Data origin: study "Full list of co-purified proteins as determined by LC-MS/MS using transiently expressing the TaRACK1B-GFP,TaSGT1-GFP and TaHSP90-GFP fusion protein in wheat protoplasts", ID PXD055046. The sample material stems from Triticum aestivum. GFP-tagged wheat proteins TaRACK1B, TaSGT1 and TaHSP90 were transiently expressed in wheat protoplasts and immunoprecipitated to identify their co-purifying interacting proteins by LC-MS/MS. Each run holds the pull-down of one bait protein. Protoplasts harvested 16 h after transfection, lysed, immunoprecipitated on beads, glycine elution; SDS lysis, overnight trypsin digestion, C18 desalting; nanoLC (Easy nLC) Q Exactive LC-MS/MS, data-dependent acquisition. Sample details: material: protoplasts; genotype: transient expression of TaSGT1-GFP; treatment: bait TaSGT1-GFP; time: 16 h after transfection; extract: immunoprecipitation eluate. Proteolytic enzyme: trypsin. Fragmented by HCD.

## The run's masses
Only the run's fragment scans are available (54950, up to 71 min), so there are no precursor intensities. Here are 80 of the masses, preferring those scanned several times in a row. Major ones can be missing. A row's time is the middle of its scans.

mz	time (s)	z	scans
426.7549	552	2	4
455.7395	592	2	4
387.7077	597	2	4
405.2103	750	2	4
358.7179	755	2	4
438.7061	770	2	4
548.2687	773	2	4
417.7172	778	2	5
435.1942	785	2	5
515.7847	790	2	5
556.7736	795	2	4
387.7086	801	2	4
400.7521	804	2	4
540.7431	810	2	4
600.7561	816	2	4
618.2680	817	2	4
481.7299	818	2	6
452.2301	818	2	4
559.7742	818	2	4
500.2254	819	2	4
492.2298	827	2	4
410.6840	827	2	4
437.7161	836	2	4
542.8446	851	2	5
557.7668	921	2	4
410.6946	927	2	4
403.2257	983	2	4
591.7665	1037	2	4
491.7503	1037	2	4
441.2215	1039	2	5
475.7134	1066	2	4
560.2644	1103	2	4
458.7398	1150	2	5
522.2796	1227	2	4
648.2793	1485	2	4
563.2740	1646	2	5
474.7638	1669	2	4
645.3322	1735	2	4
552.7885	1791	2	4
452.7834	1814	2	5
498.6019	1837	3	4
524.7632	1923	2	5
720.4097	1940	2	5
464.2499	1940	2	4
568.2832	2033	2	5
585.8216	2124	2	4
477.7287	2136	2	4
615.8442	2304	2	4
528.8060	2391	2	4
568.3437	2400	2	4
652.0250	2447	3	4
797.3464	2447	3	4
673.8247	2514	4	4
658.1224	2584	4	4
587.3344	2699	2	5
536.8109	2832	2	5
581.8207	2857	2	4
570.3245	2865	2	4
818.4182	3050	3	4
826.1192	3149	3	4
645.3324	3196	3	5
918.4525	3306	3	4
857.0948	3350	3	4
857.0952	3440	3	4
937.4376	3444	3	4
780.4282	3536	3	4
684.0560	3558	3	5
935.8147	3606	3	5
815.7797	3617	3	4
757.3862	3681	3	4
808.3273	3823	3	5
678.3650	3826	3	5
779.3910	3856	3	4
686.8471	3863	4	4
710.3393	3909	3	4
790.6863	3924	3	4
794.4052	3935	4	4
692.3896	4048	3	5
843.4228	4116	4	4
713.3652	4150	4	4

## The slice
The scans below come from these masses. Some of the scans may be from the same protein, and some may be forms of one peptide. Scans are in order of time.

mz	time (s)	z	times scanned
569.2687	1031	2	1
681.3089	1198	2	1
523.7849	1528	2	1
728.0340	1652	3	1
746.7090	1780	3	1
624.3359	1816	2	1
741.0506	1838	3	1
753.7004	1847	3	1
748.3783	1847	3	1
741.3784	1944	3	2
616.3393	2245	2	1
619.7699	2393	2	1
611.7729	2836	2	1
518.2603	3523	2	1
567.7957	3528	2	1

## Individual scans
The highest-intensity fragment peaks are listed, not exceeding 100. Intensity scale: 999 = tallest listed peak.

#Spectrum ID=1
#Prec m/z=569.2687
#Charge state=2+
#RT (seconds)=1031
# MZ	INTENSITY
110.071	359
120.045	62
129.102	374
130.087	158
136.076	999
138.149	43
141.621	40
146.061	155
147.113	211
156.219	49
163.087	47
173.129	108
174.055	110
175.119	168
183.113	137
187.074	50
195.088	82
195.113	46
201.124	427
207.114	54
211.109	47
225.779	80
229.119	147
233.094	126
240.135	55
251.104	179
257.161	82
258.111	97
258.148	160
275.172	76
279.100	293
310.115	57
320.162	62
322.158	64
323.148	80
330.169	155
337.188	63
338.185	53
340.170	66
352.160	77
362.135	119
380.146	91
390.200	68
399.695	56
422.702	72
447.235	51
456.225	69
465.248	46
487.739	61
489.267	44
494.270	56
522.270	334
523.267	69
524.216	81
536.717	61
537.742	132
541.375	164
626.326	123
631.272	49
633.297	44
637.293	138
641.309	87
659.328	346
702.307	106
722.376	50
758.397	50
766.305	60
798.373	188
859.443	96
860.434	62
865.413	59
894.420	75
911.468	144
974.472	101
Leading candidate: no confident match

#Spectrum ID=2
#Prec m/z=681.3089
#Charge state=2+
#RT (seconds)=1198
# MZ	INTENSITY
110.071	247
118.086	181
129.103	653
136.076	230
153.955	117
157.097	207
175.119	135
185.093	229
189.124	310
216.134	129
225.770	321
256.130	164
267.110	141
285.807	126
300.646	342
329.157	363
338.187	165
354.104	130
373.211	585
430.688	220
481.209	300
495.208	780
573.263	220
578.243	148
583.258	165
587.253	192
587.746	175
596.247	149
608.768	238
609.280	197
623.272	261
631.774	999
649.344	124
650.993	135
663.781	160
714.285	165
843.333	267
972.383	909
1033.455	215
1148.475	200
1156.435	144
Leading candidate: GRDRDMEEPSAV
Probability: 90%
Assignments: {"y1": 118.086, "y2": 189.124, "y4": 373.211, "y9": 1033.455, "y10": 1148.475, "b3": 329.157, "b7(2+)": 430.688, "b8(2+)": 495.208, "b10(2+)": 587.253, "b5-NH3": 583.258, "b7-NH3": 843.333, "b8-NH3": 972.383, "b10-H2O(2+)": 578.243, "int(PS-CO)": 157.097, "int(PS)": 185.093, "int(PSA)": 256.130}

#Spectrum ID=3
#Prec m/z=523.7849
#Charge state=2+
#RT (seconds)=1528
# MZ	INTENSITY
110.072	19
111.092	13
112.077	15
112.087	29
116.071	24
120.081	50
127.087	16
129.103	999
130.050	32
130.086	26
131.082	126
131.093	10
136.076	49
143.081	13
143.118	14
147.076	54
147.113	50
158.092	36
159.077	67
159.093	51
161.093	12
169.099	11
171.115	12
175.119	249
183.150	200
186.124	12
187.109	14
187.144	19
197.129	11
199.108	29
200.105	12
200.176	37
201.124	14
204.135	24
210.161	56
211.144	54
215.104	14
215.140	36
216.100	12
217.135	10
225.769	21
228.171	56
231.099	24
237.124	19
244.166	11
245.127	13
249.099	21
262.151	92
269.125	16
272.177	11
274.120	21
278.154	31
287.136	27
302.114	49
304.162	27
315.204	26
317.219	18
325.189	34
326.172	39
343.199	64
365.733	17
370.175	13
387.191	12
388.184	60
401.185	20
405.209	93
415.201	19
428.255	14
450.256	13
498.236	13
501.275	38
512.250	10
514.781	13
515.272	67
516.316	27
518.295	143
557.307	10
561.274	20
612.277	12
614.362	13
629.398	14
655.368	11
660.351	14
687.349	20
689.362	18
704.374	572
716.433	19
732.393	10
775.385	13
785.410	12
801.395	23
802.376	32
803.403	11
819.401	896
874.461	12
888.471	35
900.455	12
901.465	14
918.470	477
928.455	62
Leading candidate: KVDWLTER
Probability: 99%
Assignments: {"y1": 175.119, "y2": 304.162, "y3": 405.209, "y4": 518.295, "y5": 704.374, "y6": 819.401, "y7": 918.470, "b2": 228.171, "b3": 343.199, "y1-NH3": 158.092, "y2-NH3": 287.136, "y3-NH3": 388.184, "y5-NH3": 687.349, "y6-H2O": 801.395, "y6-NH3": 802.376, "y7-H2O": 900.455, "b2-H2O": 210.161, "b2-NH3": 211.144, "b3-H2O": 325.189, "b3-NH3": 326.172, "b4-NH3": 512.250, "a2": 200.176, "a3": 315.204, "prec-H2O(2+)": 514.781, "prec-NH3(2+)": 515.272, "int(VD-CO)": 187.109, "int(LT-CO)": 187.144, "int(LT-H2O)": 197.129, "int(VD)": 215.104, "int(LT)": 215.140, "int(TE)": 231.099, "int(DW-CO)": 274.120, "int(DW)": 302.114, "int(VDW)": 401.185, "int(DWL)": 415.201, "imm. R-NH3": 112.087, "imm. W": 159.093, "y7-H2O 13C": 901.465}

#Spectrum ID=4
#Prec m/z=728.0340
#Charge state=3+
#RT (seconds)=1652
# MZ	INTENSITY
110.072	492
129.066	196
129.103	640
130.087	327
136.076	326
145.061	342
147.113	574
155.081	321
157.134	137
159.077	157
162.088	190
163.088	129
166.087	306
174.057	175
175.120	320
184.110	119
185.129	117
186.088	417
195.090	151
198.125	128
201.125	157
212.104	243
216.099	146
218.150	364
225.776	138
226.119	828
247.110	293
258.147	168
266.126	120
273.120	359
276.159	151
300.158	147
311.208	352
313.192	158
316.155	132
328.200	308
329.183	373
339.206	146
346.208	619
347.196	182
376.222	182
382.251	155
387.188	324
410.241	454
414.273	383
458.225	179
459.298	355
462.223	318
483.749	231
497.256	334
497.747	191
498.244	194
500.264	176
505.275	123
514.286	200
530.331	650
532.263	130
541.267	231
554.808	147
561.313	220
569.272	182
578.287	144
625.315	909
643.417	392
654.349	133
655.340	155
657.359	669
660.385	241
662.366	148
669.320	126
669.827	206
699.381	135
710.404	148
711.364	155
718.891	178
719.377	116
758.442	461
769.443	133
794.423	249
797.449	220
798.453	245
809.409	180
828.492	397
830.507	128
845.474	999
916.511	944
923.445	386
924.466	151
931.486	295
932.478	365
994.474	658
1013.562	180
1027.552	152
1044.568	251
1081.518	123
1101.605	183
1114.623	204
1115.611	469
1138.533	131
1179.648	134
Leading candidate: VM[Oxidation]IHQPSGGASGQASDIAIQAK
Probability: 99%
Assignments: {"y1": 147.113, "y2": 218.150, "y3": 346.208, "y4": 459.298, "y5": 530.331, "y6": 643.417, "y7": 758.442, "y8": 845.474, "y9": 916.511, "y10": 1044.568, "y11": 1101.605, "b2": 247.110, "b4": 497.256, "b5": 625.315, "b7": 809.409, "b9": 923.445, "b9(2+)": 462.223, "b10": 994.474, "b10(2+)": 497.747, "b11": 1081.518, "b11(2+)": 541.267, "b12": 1138.533, "b14(2+)": 669.320, "y1-H2O": 129.103, "y1-NH3": 130.087, "y2-NH3": 201.125, "y3-H2O": 328.200, "y3-NH3": 329.183, "y10-NH3": 1027.552, "b5-CH4SO": 561.313, "b11-H2O(2+)": 532.263, "int(GA)": 129.066, "int(SG)": 145.061, "int(IA-CO)": 157.134, "int(AS)": 159.077, "int(IA)": 185.129, "int(GQ)": 186.088, "int(QP-CO)": 198.125, "int(GAS)": 216.099, "int(QP)": 226.119, "int(HQ)": 266.126, "int(SGQ)": 273.120, "int(DIA)": 300.158, "int(ASDI)": 387.188, "imm. H": 110.072, "b14(2+) 13C": 669.827}

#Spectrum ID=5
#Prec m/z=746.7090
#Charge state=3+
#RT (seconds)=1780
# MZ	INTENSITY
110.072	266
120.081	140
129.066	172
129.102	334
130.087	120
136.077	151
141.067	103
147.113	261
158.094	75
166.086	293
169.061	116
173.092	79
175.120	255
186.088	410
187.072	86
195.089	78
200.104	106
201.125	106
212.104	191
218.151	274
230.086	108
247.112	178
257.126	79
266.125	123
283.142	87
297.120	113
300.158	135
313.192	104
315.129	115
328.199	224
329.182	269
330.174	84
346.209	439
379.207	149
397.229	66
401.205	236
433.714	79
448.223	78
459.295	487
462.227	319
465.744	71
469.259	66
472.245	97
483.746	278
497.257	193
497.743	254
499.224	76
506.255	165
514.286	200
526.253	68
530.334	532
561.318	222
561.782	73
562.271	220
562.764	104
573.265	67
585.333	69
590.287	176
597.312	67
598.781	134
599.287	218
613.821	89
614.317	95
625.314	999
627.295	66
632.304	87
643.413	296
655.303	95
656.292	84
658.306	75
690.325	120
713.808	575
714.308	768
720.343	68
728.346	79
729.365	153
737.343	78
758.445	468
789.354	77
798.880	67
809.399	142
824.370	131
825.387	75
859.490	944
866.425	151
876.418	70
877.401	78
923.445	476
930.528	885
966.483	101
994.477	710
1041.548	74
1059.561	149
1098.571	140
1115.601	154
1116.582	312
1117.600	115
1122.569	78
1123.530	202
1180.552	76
Leading candidate: VM[Oxidation]IHQPSGGAQ[Deamidated]GQATDIAIQAK
Probability: 75%
Alternative assignments: VM[Oxidation]IHQPSGGAQGQ[Deamidated]ATDIAIQAK, probability 20%
Same sequence; the site is what is uncertain.
Assignments (best match): {"y1": 147.113, "y2": 218.151, "y3": 346.209, "y4": 459.295, "y5": 530.334, "y6": 643.413, "y7": 758.445, "y8": 859.490, "y9": 930.528, "y11": 1115.601, "b2": 247.112, "b4": 497.257, "b5": 625.314, "b7": 809.399, "b8": 866.425, "b8(2+)": 433.714, "b9": 923.445, "b9(2+)": 462.227, "b10": 994.477, "b10(2+)": 497.743, "b11": 1123.530, "b11(2+)": 562.271, "b12": 1180.552, "b14(2+)": 690.325, "y1-H2O": 129.102, "y1-NH3": 130.087, "y2-NH3": 201.125, "y3-H2O": 328.199, "y3-NH3": 329.182, "y10-NH3": 1041.548, "y11-NH3": 1098.571, "y12-H2O(2+)": 613.821, "y12-NH3(2+)": 614.317, "b5-CH4SO": 561.318, "b16-H2O(2+)": 789.354, "a4": 469.259, "a10": 966.483, "int(GA)": 129.066, "int(GQ-CO)": 158.094, "int(AT)": 173.092, "int(GQ)": 186.088, "int(Q[Deamidated]G)": 187.072, "int(QA)": 200.104, "int(GQA)": 257.126, "int(HQ)": 266.125, "int(DIA)": 300.158, "int(Q[Deamidated]GQ)": 315.129, "int(IHQ)": 379.207, "int(ATDI)": 401.205, "imm. H": 110.072}

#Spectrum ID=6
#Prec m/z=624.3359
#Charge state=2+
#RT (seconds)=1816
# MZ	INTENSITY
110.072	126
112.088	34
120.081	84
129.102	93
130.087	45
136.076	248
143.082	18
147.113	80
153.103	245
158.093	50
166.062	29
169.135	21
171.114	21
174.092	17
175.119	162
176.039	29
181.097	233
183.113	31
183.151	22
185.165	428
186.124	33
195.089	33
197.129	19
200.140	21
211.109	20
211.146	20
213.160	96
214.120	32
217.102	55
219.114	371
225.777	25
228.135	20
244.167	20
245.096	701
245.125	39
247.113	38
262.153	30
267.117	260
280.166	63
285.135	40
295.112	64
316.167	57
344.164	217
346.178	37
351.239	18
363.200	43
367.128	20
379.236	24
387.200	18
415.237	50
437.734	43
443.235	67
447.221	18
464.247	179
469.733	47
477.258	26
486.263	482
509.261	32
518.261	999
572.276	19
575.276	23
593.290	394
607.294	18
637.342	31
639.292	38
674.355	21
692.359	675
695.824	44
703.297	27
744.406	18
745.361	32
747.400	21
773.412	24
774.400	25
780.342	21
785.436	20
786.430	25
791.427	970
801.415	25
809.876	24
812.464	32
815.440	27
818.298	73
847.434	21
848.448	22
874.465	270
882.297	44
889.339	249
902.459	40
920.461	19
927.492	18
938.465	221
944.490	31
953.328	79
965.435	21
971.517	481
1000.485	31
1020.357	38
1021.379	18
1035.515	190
Leading candidate: LVPM[Oxidation]VVETTSR
Probability: 99%
Assignments: {"y1": 175.119, "y2": 262.153, "y3": 363.200, "y4": 464.247, "y5": 593.290, "y6": 692.359, "y7": 791.427, "y8": 938.465, "y8(2+)": 469.733, "y9": 1035.515, "y9(2+)": 518.261, "b2": 213.160, "y1-NH3": 158.093, "y2-NH3": 245.125, "y4-NH3": 447.221, "y5-H2O": 575.276, "y6-H2O": 674.355, "y7-H2O": 773.412, "y7-NH3": 774.400, "y8-CH4SO": 874.465, "y8-CH4SO(2+)": 437.734, "y9-CH4SO": 971.517, "y9-CH4SO(2+)": 486.263, "y9-H2O(2+)": 509.261, "a2": 185.165, "int(VP-CO)": 169.135, "int(VP)": 197.129, "int(PM[Oxidation]-CO)": 217.102, "int(PM[Oxidation])": 245.096, "int(M[Oxidation]V)": 247.113, "int(VPM[Oxidation])": 344.164, "int(M[Oxidation]VV)": 346.178, "int(VPM[Oxidation]V)": 443.235, "int(PM[Oxidation]VVE)": 572.276, "imm. R-NH3": 112.088}

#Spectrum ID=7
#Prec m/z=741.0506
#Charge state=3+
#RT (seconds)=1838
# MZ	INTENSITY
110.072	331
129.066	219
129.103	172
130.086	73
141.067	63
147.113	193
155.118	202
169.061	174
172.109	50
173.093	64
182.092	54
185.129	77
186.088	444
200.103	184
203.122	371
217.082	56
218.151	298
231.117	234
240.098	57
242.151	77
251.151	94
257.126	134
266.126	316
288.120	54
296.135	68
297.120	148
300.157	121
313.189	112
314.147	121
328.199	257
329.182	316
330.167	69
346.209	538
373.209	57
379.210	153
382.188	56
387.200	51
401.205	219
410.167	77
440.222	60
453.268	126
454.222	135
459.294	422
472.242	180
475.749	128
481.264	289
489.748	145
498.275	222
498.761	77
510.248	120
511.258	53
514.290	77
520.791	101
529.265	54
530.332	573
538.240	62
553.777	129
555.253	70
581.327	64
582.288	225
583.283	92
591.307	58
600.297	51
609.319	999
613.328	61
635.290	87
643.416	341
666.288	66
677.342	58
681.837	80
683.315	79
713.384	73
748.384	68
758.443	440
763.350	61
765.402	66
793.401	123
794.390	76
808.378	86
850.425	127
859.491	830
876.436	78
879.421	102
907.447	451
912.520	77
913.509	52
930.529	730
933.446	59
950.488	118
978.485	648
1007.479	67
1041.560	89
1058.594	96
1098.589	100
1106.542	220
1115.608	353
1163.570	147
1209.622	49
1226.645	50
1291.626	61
Leading candidate: VMIHQPSGGAQGQATDIAIQAK
Probability: 99%
Assignments: {"y1": 147.113, "y2": 218.151, "y3": 346.209, "y4": 459.294, "y5": 530.332, "y6": 643.416, "y7": 758.443, "y8": 859.491, "y9": 930.529, "y10": 1058.594, "y11": 1115.608, "b2": 231.117, "b4": 481.264, "b5": 609.319, "b7": 793.401, "b8": 850.425, "b9": 907.447, "b10": 978.485, "b10(2+)": 489.748, "b11": 1106.542, "b11(2+)": 553.777, "b12": 1163.570, "b12(2+)": 582.288, "b13": 1291.626, "b14(2+)": 681.837, "y1-H2O": 129.103, "y1-NH3": 130.086, "y3-H2O": 328.199, "y3-NH3": 329.182, "y9-H2O": 912.520, "y9-NH3": 913.509, "y10-NH3": 1041.560, "y10-H2O(2+)": 520.791, "y11-NH3": 1098.589, "y12-NH3": 1226.645, "y12-H2O(2+)": 613.328, "b5-H2O": 591.307, "a2": 203.122, "a4": 453.268, "a5": 581.327, "a10": 950.488, "int(GA)": 129.066, "int(AQ-CO)": 172.109, "int(AT)": 173.093, "int(IA)": 185.129, "int(QG)": 186.088, "int(AQ)": 200.103, "int(TD)": 217.082, "int(IQ)": 242.151, "int(IH)": 251.151, "int(GAQ)": 257.126, "int(HQ)": 266.126, "int(ATD)": 288.120, "int(DIA)": 300.157, "int(AIQ)": 313.189, "int(QGQ)": 314.147, "int(TDI)": 330.167, "int(IHQ)": 379.210, "int(ATDI)": 401.205, "int(MIHQ)": 510.248, "imm. H": 110.072}

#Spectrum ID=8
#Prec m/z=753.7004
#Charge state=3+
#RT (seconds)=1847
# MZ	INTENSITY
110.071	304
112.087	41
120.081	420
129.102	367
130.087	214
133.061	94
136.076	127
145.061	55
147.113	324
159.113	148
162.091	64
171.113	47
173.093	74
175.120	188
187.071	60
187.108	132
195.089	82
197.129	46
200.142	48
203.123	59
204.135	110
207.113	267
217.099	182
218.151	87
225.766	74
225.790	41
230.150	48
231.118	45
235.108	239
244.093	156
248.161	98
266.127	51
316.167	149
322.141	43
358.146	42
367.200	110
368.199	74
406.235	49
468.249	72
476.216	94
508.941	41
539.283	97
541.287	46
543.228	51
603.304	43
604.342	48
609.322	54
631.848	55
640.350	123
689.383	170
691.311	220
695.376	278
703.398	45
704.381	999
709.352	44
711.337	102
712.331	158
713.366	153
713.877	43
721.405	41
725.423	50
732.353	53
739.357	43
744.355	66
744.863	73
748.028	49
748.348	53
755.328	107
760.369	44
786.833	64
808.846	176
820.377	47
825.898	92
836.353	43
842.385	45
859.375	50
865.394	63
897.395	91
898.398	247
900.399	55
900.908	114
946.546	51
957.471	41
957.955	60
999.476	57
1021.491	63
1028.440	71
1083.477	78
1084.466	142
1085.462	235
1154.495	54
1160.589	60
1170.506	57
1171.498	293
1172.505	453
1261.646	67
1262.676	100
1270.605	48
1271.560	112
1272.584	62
Leading candidate: VMIHQPSGGAQGQATDIAIQAK + a calcium ion in place of two protons (+37.947 Da) (site open)
Probability: 40%
Assignments: {"y1": 147.113, "y2": 218.151, "y4(2+)": 230.150, "y17(2+)": 825.898, "b2": 231.118, "b5": 609.322, "b15(2+)": 732.353, "b16(2+)": 808.846, "b17(2+)": 865.394, "b18(2+)": 900.908, "b20(2+)": 1021.491, "y1-H2O": 129.102, "y1-NH3": 130.087, "y2-H2O": 200.142, "a2": 203.123, "prec-NH3(3+)": 748.028, "imm. H": 110.071}

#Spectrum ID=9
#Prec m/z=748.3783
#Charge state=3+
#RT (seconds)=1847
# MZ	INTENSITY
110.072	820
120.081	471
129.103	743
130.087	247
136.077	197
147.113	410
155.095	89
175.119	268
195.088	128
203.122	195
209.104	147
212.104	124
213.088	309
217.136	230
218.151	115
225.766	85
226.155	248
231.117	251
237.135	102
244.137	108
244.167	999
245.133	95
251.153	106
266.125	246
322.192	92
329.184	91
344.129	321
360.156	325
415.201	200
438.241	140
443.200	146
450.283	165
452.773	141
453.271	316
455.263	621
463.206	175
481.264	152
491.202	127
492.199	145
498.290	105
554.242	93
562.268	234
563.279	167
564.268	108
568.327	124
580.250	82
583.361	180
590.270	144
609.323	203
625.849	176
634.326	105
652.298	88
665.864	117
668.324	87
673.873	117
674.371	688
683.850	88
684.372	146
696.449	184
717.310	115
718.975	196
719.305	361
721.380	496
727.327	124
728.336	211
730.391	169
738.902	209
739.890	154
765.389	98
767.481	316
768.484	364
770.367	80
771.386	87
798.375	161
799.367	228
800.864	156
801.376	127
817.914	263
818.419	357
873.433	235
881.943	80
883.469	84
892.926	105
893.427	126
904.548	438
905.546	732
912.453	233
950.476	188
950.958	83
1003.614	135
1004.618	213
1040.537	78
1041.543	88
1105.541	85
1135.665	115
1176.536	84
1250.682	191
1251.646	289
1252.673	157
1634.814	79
Leading candidate: VMIHQPSGGAQGQATDIAIQAK + a sodium ion in place of a proton (+21.982 Da) (site open)
Probability: 40%
Assignments: {"y1": 147.113, "y2": 218.151, "y17": 1634.814, "y17(2+)": 817.914, "y18(2+)": 881.943, "y19(2+)": 950.476, "b2": 231.117, "b4": 481.264, "b5": 609.323, "b16(2+)": 800.864, "b18(2+)": 892.926, "y1-H2O": 129.103, "y1-NH3": 130.087, "y3-NH3": 329.184, "y18-NH3(2+)": 873.433, "a2": 203.122, "imm. H": 110.072, "y17(2+) 13C": 818.419, "b18(2+) 13C": 893.427}

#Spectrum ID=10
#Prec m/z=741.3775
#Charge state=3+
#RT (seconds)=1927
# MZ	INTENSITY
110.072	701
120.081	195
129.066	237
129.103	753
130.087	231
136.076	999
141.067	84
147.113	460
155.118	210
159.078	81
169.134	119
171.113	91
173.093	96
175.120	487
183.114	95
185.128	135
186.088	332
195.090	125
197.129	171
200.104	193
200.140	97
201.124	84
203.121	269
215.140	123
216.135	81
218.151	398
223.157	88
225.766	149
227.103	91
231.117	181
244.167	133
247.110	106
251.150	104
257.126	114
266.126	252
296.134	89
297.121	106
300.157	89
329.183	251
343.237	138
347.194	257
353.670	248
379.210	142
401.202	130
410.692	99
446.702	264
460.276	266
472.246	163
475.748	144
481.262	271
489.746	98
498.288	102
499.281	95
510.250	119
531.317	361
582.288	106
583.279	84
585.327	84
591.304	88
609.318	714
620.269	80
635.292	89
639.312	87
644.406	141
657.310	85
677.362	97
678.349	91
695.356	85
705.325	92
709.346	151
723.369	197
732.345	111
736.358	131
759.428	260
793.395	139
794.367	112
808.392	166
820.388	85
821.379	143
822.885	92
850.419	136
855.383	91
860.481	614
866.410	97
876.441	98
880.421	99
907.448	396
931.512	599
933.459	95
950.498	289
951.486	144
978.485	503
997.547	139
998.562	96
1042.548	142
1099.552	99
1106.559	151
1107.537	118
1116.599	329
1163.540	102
Relative to scan 7, the neutral mass is about 0.98 Da heavier. Recurring here: scan 7's b8, b9, b10, b10(2+), b11, b12(2+), y1 and y2. Shifted by that mass: that scan's y3 to 347.194, y4 to 460.276, y5 to 531.317, y6 to 644.406, y7 to 759.428.
Leading candidate: VMIHQPSGGAQGQATDIAIQ[Deamidated]AK
Probability: 99%
Assignments: {"y1": 147.113, "y2": 218.151, "y3": 347.194, "y4": 460.276, "y5": 531.317, "y6": 644.406, "y7": 759.428, "y8": 860.481, "y9": 931.512, "y11": 1116.599, "b2": 231.117, "b4": 481.262, "b5": 609.318, "b7": 793.395, "b8": 850.419, "b9": 907.448, "b10": 978.485, "b10(2+)": 489.746, "b11": 1106.559, "b12(2+)": 582.288, "b15(2+)": 732.345, "y1-H2O": 129.103, "y1-NH3": 130.087, "y2-H2O": 200.140, "y2-NH3": 201.124, "y3-H2O": 329.183, "y10-NH3": 1042.548, "y11-NH3": 1099.552, "y14-NH3(2+)": 678.349, "b5-H2O": 591.304, "a2": 203.121, "int(GA)": 129.066, "int(AT)": 173.093, "int(IA)": 185.128, "int(QG)": 186.088, "int(AQ)": 200.104, "int(IH-CO)": 223.157, "int(IH)": 251.150, "int(GAQ)": 257.126, "int(HQ)": 266.126, "int(DIA)": 300.157, "int(IHQ)": 379.210, "int(ATDI)": 401.202, "int(MIHQ)": 510.250, "imm. H": 110.072}

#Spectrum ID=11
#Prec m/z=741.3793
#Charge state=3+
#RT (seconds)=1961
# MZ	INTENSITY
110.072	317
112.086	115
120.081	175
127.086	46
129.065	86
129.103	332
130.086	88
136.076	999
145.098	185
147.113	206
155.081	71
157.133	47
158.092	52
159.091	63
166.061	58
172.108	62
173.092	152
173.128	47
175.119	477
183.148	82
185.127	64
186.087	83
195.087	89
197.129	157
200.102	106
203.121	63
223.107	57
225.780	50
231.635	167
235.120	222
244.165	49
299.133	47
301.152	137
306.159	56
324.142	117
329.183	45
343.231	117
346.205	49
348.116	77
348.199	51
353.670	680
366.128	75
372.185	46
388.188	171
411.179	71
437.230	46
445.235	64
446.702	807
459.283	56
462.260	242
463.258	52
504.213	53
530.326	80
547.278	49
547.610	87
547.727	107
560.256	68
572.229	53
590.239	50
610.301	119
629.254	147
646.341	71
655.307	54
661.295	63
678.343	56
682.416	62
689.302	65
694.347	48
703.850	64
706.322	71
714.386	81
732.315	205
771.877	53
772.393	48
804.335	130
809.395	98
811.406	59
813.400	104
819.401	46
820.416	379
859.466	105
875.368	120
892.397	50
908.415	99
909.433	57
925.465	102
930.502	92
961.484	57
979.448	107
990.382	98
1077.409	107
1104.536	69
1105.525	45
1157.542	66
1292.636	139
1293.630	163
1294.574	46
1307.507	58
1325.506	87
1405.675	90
Relative to scan 7, this peptide measures about 0.99 Da heavier. Shared peaks include that scan's y1, y3, y4 and y5. Shifted by that mass: that scan's b5 to 610.301, b9 to 908.415.
Leading candidate: VMIHQ[Deamidated]PSGGAQGQATDIAIQAK
Probability: 80%
Assignments: {"y1": 147.113, "y3": 346.205, "y4": 459.283, "y5": 530.326, "y8": 859.466, "y9": 930.502, "b5": 610.301, "b9": 908.415, "b10": 979.448, "y1-H2O": 129.103, "y1-NH3": 130.086, "y3-NH3": 329.183, "b4-H2O": 463.258, "a2": 203.121, "imm. H": 110.072}

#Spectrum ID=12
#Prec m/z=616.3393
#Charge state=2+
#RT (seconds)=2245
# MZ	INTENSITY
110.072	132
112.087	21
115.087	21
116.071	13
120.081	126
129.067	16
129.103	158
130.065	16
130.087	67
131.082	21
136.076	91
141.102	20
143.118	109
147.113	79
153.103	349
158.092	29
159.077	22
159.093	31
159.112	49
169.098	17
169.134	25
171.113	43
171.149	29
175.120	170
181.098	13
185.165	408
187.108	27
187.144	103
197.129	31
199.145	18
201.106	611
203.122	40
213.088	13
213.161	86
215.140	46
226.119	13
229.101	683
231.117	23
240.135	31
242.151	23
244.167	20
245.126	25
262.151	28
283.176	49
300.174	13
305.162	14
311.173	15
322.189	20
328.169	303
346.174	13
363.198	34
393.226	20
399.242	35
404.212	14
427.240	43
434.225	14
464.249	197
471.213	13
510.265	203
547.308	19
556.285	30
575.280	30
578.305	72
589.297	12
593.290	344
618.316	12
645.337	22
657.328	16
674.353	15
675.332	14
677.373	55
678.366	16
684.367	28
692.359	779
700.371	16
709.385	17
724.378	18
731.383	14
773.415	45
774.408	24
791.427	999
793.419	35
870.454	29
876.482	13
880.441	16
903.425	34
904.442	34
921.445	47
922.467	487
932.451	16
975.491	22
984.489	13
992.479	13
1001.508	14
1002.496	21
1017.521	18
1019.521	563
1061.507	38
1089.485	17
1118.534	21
Compared with scan 6, this peptide measures about 15.99 Da lighter. Recurring here: that scan's b2, y1, y2, y3, y4, y5, y6 and y7. Moved by the same mass, divided by the ion's charge: scan 6's y8 to 922.467, y9 to 1019.521, y9(2+) to 510.265.
Leading candidate: LVPMVVETTSR
Probability: 99%
Assignments: {"y1": 175.120, "y2": 262.151, "y3": 363.198, "y4": 464.249, "y5": 593.290, "y6": 692.359, "y7": 791.427, "y8": 922.467, "y9": 1019.521, "y9(2+)": 510.265, "b2": 213.161, "y1-NH3": 158.092, "y2-NH3": 245.126, "y3-NH3": 346.174, "y5-H2O": 575.280, "y6-H2O": 674.353, "y6-NH3": 675.332, "y7-H2O": 773.415, "y7-NH3": 774.408, "y9-H2O": 1001.508, "y9-NH3": 1002.496, "a2": 185.165, "int(VP-CO)": 169.134, "int(VV-CO)": 171.149, "int(VP)": 197.129, "int(VV)": 199.145, "int(PM-CO)": 201.106, "int(MV-CO)": 203.122, "int(PM)": 229.101, "int(MV)": 231.117, "int(VPM)": 328.169, "int(VPMV)": 427.240, "int(PMVVE)": 556.285, "int(PMVVET)": 657.328, "imm. R-NH3": 112.087}

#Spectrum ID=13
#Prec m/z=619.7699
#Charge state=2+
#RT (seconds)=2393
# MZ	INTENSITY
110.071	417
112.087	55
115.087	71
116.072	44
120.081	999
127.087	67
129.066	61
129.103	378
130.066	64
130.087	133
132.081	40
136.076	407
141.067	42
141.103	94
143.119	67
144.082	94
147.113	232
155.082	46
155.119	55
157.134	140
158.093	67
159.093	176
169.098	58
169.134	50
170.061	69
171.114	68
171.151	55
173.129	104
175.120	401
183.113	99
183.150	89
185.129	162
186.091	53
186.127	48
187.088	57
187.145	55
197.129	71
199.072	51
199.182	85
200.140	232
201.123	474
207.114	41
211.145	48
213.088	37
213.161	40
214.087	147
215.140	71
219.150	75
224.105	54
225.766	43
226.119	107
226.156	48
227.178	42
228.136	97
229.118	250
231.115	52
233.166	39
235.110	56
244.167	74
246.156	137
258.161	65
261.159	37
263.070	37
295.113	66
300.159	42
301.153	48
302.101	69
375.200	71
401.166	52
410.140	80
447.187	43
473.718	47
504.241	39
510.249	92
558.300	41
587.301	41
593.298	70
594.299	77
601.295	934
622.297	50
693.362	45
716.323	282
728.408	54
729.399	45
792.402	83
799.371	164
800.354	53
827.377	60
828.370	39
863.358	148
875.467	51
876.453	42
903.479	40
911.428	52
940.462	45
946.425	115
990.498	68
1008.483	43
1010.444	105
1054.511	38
Leading candidate: DLFM[Oxidation]DPEEAR
Probability: 99%
Assignments: {"y1": 175.120, "y2": 246.156, "y3": 375.200, "y4": 504.241, "y5": 601.295, "y5(2+)": 301.153, "y6": 716.323, "y7": 863.358, "b2": 229.118, "y1-NH3": 158.093, "y8-CH4SO": 946.425, "a2": 201.123, "int(FM[Oxidation]D)": 410.140, "imm. R-NH3": 112.087, "imm. F": 120.081}

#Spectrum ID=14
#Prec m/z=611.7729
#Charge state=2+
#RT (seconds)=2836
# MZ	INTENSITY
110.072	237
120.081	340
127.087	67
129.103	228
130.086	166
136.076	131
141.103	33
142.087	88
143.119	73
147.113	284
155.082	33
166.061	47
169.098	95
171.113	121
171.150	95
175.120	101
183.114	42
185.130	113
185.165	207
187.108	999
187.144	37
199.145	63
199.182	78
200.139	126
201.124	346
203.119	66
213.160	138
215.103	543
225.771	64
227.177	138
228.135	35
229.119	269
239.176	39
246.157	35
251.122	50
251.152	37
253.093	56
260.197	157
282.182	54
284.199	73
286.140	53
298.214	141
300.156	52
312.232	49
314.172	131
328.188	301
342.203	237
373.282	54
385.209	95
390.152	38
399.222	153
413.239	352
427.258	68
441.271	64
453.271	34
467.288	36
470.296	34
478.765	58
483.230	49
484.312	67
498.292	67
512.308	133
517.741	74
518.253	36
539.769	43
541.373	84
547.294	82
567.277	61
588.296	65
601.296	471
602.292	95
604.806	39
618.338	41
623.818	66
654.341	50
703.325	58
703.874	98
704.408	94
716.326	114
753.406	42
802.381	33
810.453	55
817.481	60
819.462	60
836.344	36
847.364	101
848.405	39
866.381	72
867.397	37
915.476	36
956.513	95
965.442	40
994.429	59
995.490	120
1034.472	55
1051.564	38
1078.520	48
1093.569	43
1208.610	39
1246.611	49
Against scan 13, this peptide measures about 15.99 Da lighter. The peaks in common include that scan's b2, y1, y2, y5 and y6. Shifted by that mass: that scan's y7 to 847.364.
Leading candidate: DLFMDPEEAR
Probability: 99%
Assignments: {"y1": 175.120, "y2": 246.157, "y5": 601.296, "y6": 716.326, "y7": 847.364, "y8": 994.429, "b2": 229.119, "a2": 201.124, "imm. F": 120.081}
Likely interfering peptide: DVLVVVDHHDYPALLK (3+), giving y1 147.113, b2 215.103, y2 260.197, b3 328.188, y3 373.282, b4 427.258, y5 541.373, y7 819.462, y10 1208.610

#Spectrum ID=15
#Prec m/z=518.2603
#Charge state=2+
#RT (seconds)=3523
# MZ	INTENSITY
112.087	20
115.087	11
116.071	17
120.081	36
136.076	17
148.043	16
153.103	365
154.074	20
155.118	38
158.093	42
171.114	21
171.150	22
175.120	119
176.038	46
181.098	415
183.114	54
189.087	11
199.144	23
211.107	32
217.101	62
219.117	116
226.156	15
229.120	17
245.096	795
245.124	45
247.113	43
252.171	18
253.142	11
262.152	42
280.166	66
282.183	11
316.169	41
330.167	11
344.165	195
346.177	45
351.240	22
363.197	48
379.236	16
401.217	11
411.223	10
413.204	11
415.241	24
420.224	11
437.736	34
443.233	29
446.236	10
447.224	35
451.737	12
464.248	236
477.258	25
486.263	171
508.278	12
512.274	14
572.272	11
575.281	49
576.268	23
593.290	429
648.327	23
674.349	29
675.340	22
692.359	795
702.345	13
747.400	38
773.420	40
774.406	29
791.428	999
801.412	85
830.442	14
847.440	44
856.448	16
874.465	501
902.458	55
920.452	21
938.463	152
Against scan 6, this peptide measures about 212.15 Da lighter. The peaks in common include scan 6's y1, y2, y3, y4, y5, y6, y7 and y8.
Leading candidate: PM[Oxidation]VVETTSR
Probability: 99%
Assignments: {"y1": 175.120, "y2": 262.152, "y3": 363.197, "y4": 464.248, "y5": 593.290, "y6": 692.359, "y7": 791.428, "y8": 938.463, "b2": 245.096, "b3": 344.165, "b4": 443.233, "b5": 572.272, "y1-NH3": 158.093, "y2-NH3": 245.124, "y3-NH3": 346.177, "y4-H2O": 446.236, "y4-NH3": 447.224, "y5-H2O": 575.281, "y5-NH3": 576.268, "y6-H2O": 674.349, "y7-H2O": 773.420, "y7-NH3": 774.406, "y8-CH4SO": 874.465, "y8-H2O": 920.452, "b2-CH4SO": 181.098, "b3-CH4SO": 280.166, "b4-CH4SO": 379.236, "b5-CH4SO": 508.278, "a2": 217.101, "a3": 316.169, "a4": 415.241, "prec-CH4SO(2+)": 486.263, "int(VV-CO)": 171.150, "int(TS)": 189.087, "int(VV)": 199.144, "int(VE-H2O)": 211.107, "int(M[Oxidation]V-CO)": 219.117, "int(VE)": 229.120, "int(M[Oxidation]V)": 247.113, "int(VET)": 330.167, "imm. R-NH3": 112.087}

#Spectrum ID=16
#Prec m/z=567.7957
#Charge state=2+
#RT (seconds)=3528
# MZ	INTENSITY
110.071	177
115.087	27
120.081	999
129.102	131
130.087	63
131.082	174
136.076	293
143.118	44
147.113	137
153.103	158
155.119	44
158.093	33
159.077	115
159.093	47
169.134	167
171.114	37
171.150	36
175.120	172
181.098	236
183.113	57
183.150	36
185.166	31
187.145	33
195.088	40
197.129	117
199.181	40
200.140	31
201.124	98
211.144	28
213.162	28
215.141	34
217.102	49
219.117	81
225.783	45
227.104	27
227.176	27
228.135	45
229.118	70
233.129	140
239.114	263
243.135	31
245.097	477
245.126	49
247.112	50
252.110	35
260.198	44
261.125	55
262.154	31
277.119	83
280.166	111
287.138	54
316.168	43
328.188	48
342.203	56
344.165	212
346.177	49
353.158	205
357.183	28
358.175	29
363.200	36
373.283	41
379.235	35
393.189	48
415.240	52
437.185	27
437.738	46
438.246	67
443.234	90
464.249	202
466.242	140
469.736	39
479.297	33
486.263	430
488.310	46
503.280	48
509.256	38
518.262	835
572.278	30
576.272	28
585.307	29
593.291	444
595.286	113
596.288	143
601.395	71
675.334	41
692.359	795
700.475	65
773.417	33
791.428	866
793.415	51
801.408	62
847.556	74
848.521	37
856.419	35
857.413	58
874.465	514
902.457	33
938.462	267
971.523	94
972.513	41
Compared with scan 15, the neutral mass is about 99.07 Da heavier. Recurring here: scan 15's y1, y2, y3, y4, y5, y6, y7 and y8. Shifted by that mass: scan 15's b2 to 344.165 (b3 here), b3 to 443.234 (b4 here).
Leading candidate: VPM[Oxidation]VVETTSR
Probability: 99%
Assignments: {"y1": 175.120, "y2": 262.154, "y3": 363.200, "y4": 464.249, "y5": 593.291, "y6": 692.359, "y7": 791.428, "y8": 938.462, "y8(2+)": 469.736, "y9(2+)": 518.262, "b2": 197.129, "b3": 344.165, "b4": 443.234, "y1-NH3": 158.093, "y2-NH3": 245.126, "y3-NH3": 346.177, "y6-NH3": 675.334, "y7-H2O": 773.417, "y8-CH4SO": 874.465, "y8-CH4SO(2+)": 437.738, "y9-CH4SO": 971.523, "y9-CH4SO(2+)": 486.263, "y9-H2O(2+)": 509.256, "b3-CH4SO": 280.166, "b4-CH4SO": 379.235, "a2": 169.134, "a3": 316.168, "a4": 415.240, "int(VVE)": 328.188, "int(PM[Oxidation]VVE)": 572.278}

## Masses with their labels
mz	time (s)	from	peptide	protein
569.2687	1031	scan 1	unknown	-
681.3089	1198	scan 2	GRDRDMEEPSAV	ATP-dependent Clp protease proteolytic subunit (A0A9R1I987)
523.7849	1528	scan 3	KVDWLTER	RNA helicase (A0A9R1IE90)
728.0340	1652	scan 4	VM[Oxidation]IHQPSGGASGQASDIAIQAK	a variant or close relative of ATP-dependent Clp protease proteolytic subunit (A0A9R1I987)
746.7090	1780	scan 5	VM[Oxidation]IHQPSGGAQ[Deamidated]GQATDIAIQAK (site uncertain)	ATP-dependent Clp protease proteolytic subunit (A0A9R1I987)
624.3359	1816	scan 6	LVPM[Oxidation]VVETTSR	ATP-dependent Clp protease proteolytic subunit (A0A9R1I987)
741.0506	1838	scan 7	VMIHQPSGGAQGQATDIAIQAK	ATP-dependent Clp protease proteolytic subunit (A0A9R1I987)
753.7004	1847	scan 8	VMIHQPSGGAQGQATDIAIQAK + a calcium ion in place of two protons (+37.947 Da) (site open) (only a guess)	ATP-dependent Clp protease proteolytic subunit (A0A9R1I987), if the peptide is right
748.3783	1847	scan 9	VMIHQPSGGAQGQATDIAIQAK, carrying a sodium ion in place of a proton (+21.982 Da) at an undetermined site (only a guess)	ATP-dependent Clp protease proteolytic subunit (A0A9R1I987), if the peptide is right
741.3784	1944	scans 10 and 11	VMIHQPSGGAQGQATDIAIQ[Deamidated]AK	ATP-dependent Clp protease proteolytic subunit (A0A9R1I987)
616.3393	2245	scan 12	LVPMVVETTSR	ATP-dependent Clp protease proteolytic subunit (A0A9R1I987)
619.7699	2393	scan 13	DLFM[Oxidation]DPEEAR	ATP-dependent Clp protease proteolytic subunit (A0A9R1I987)
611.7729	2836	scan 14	DLFMDPEEAR	ATP-dependent Clp protease proteolytic subunit (A0A9R1I987)
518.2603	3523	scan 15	PM[Oxidation]VVETTSR	ATP-dependent Clp protease proteolytic subunit (A0A9R1I987)
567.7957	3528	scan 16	VPM[Oxidation]VVETTSR	ATP-dependent Clp protease proteolytic subunit (A0A9R1I987)

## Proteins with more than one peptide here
- Scans 2, 4, 5, 6, 7, 10, 12, 13, 14, 15 and 16: 7 peptides of ATP-dependent Clp protease proteolytic subunit (CFC21_083623, A0A9R1I987) or of its close relatives. Scans 8, 9 and 11 may belong here too.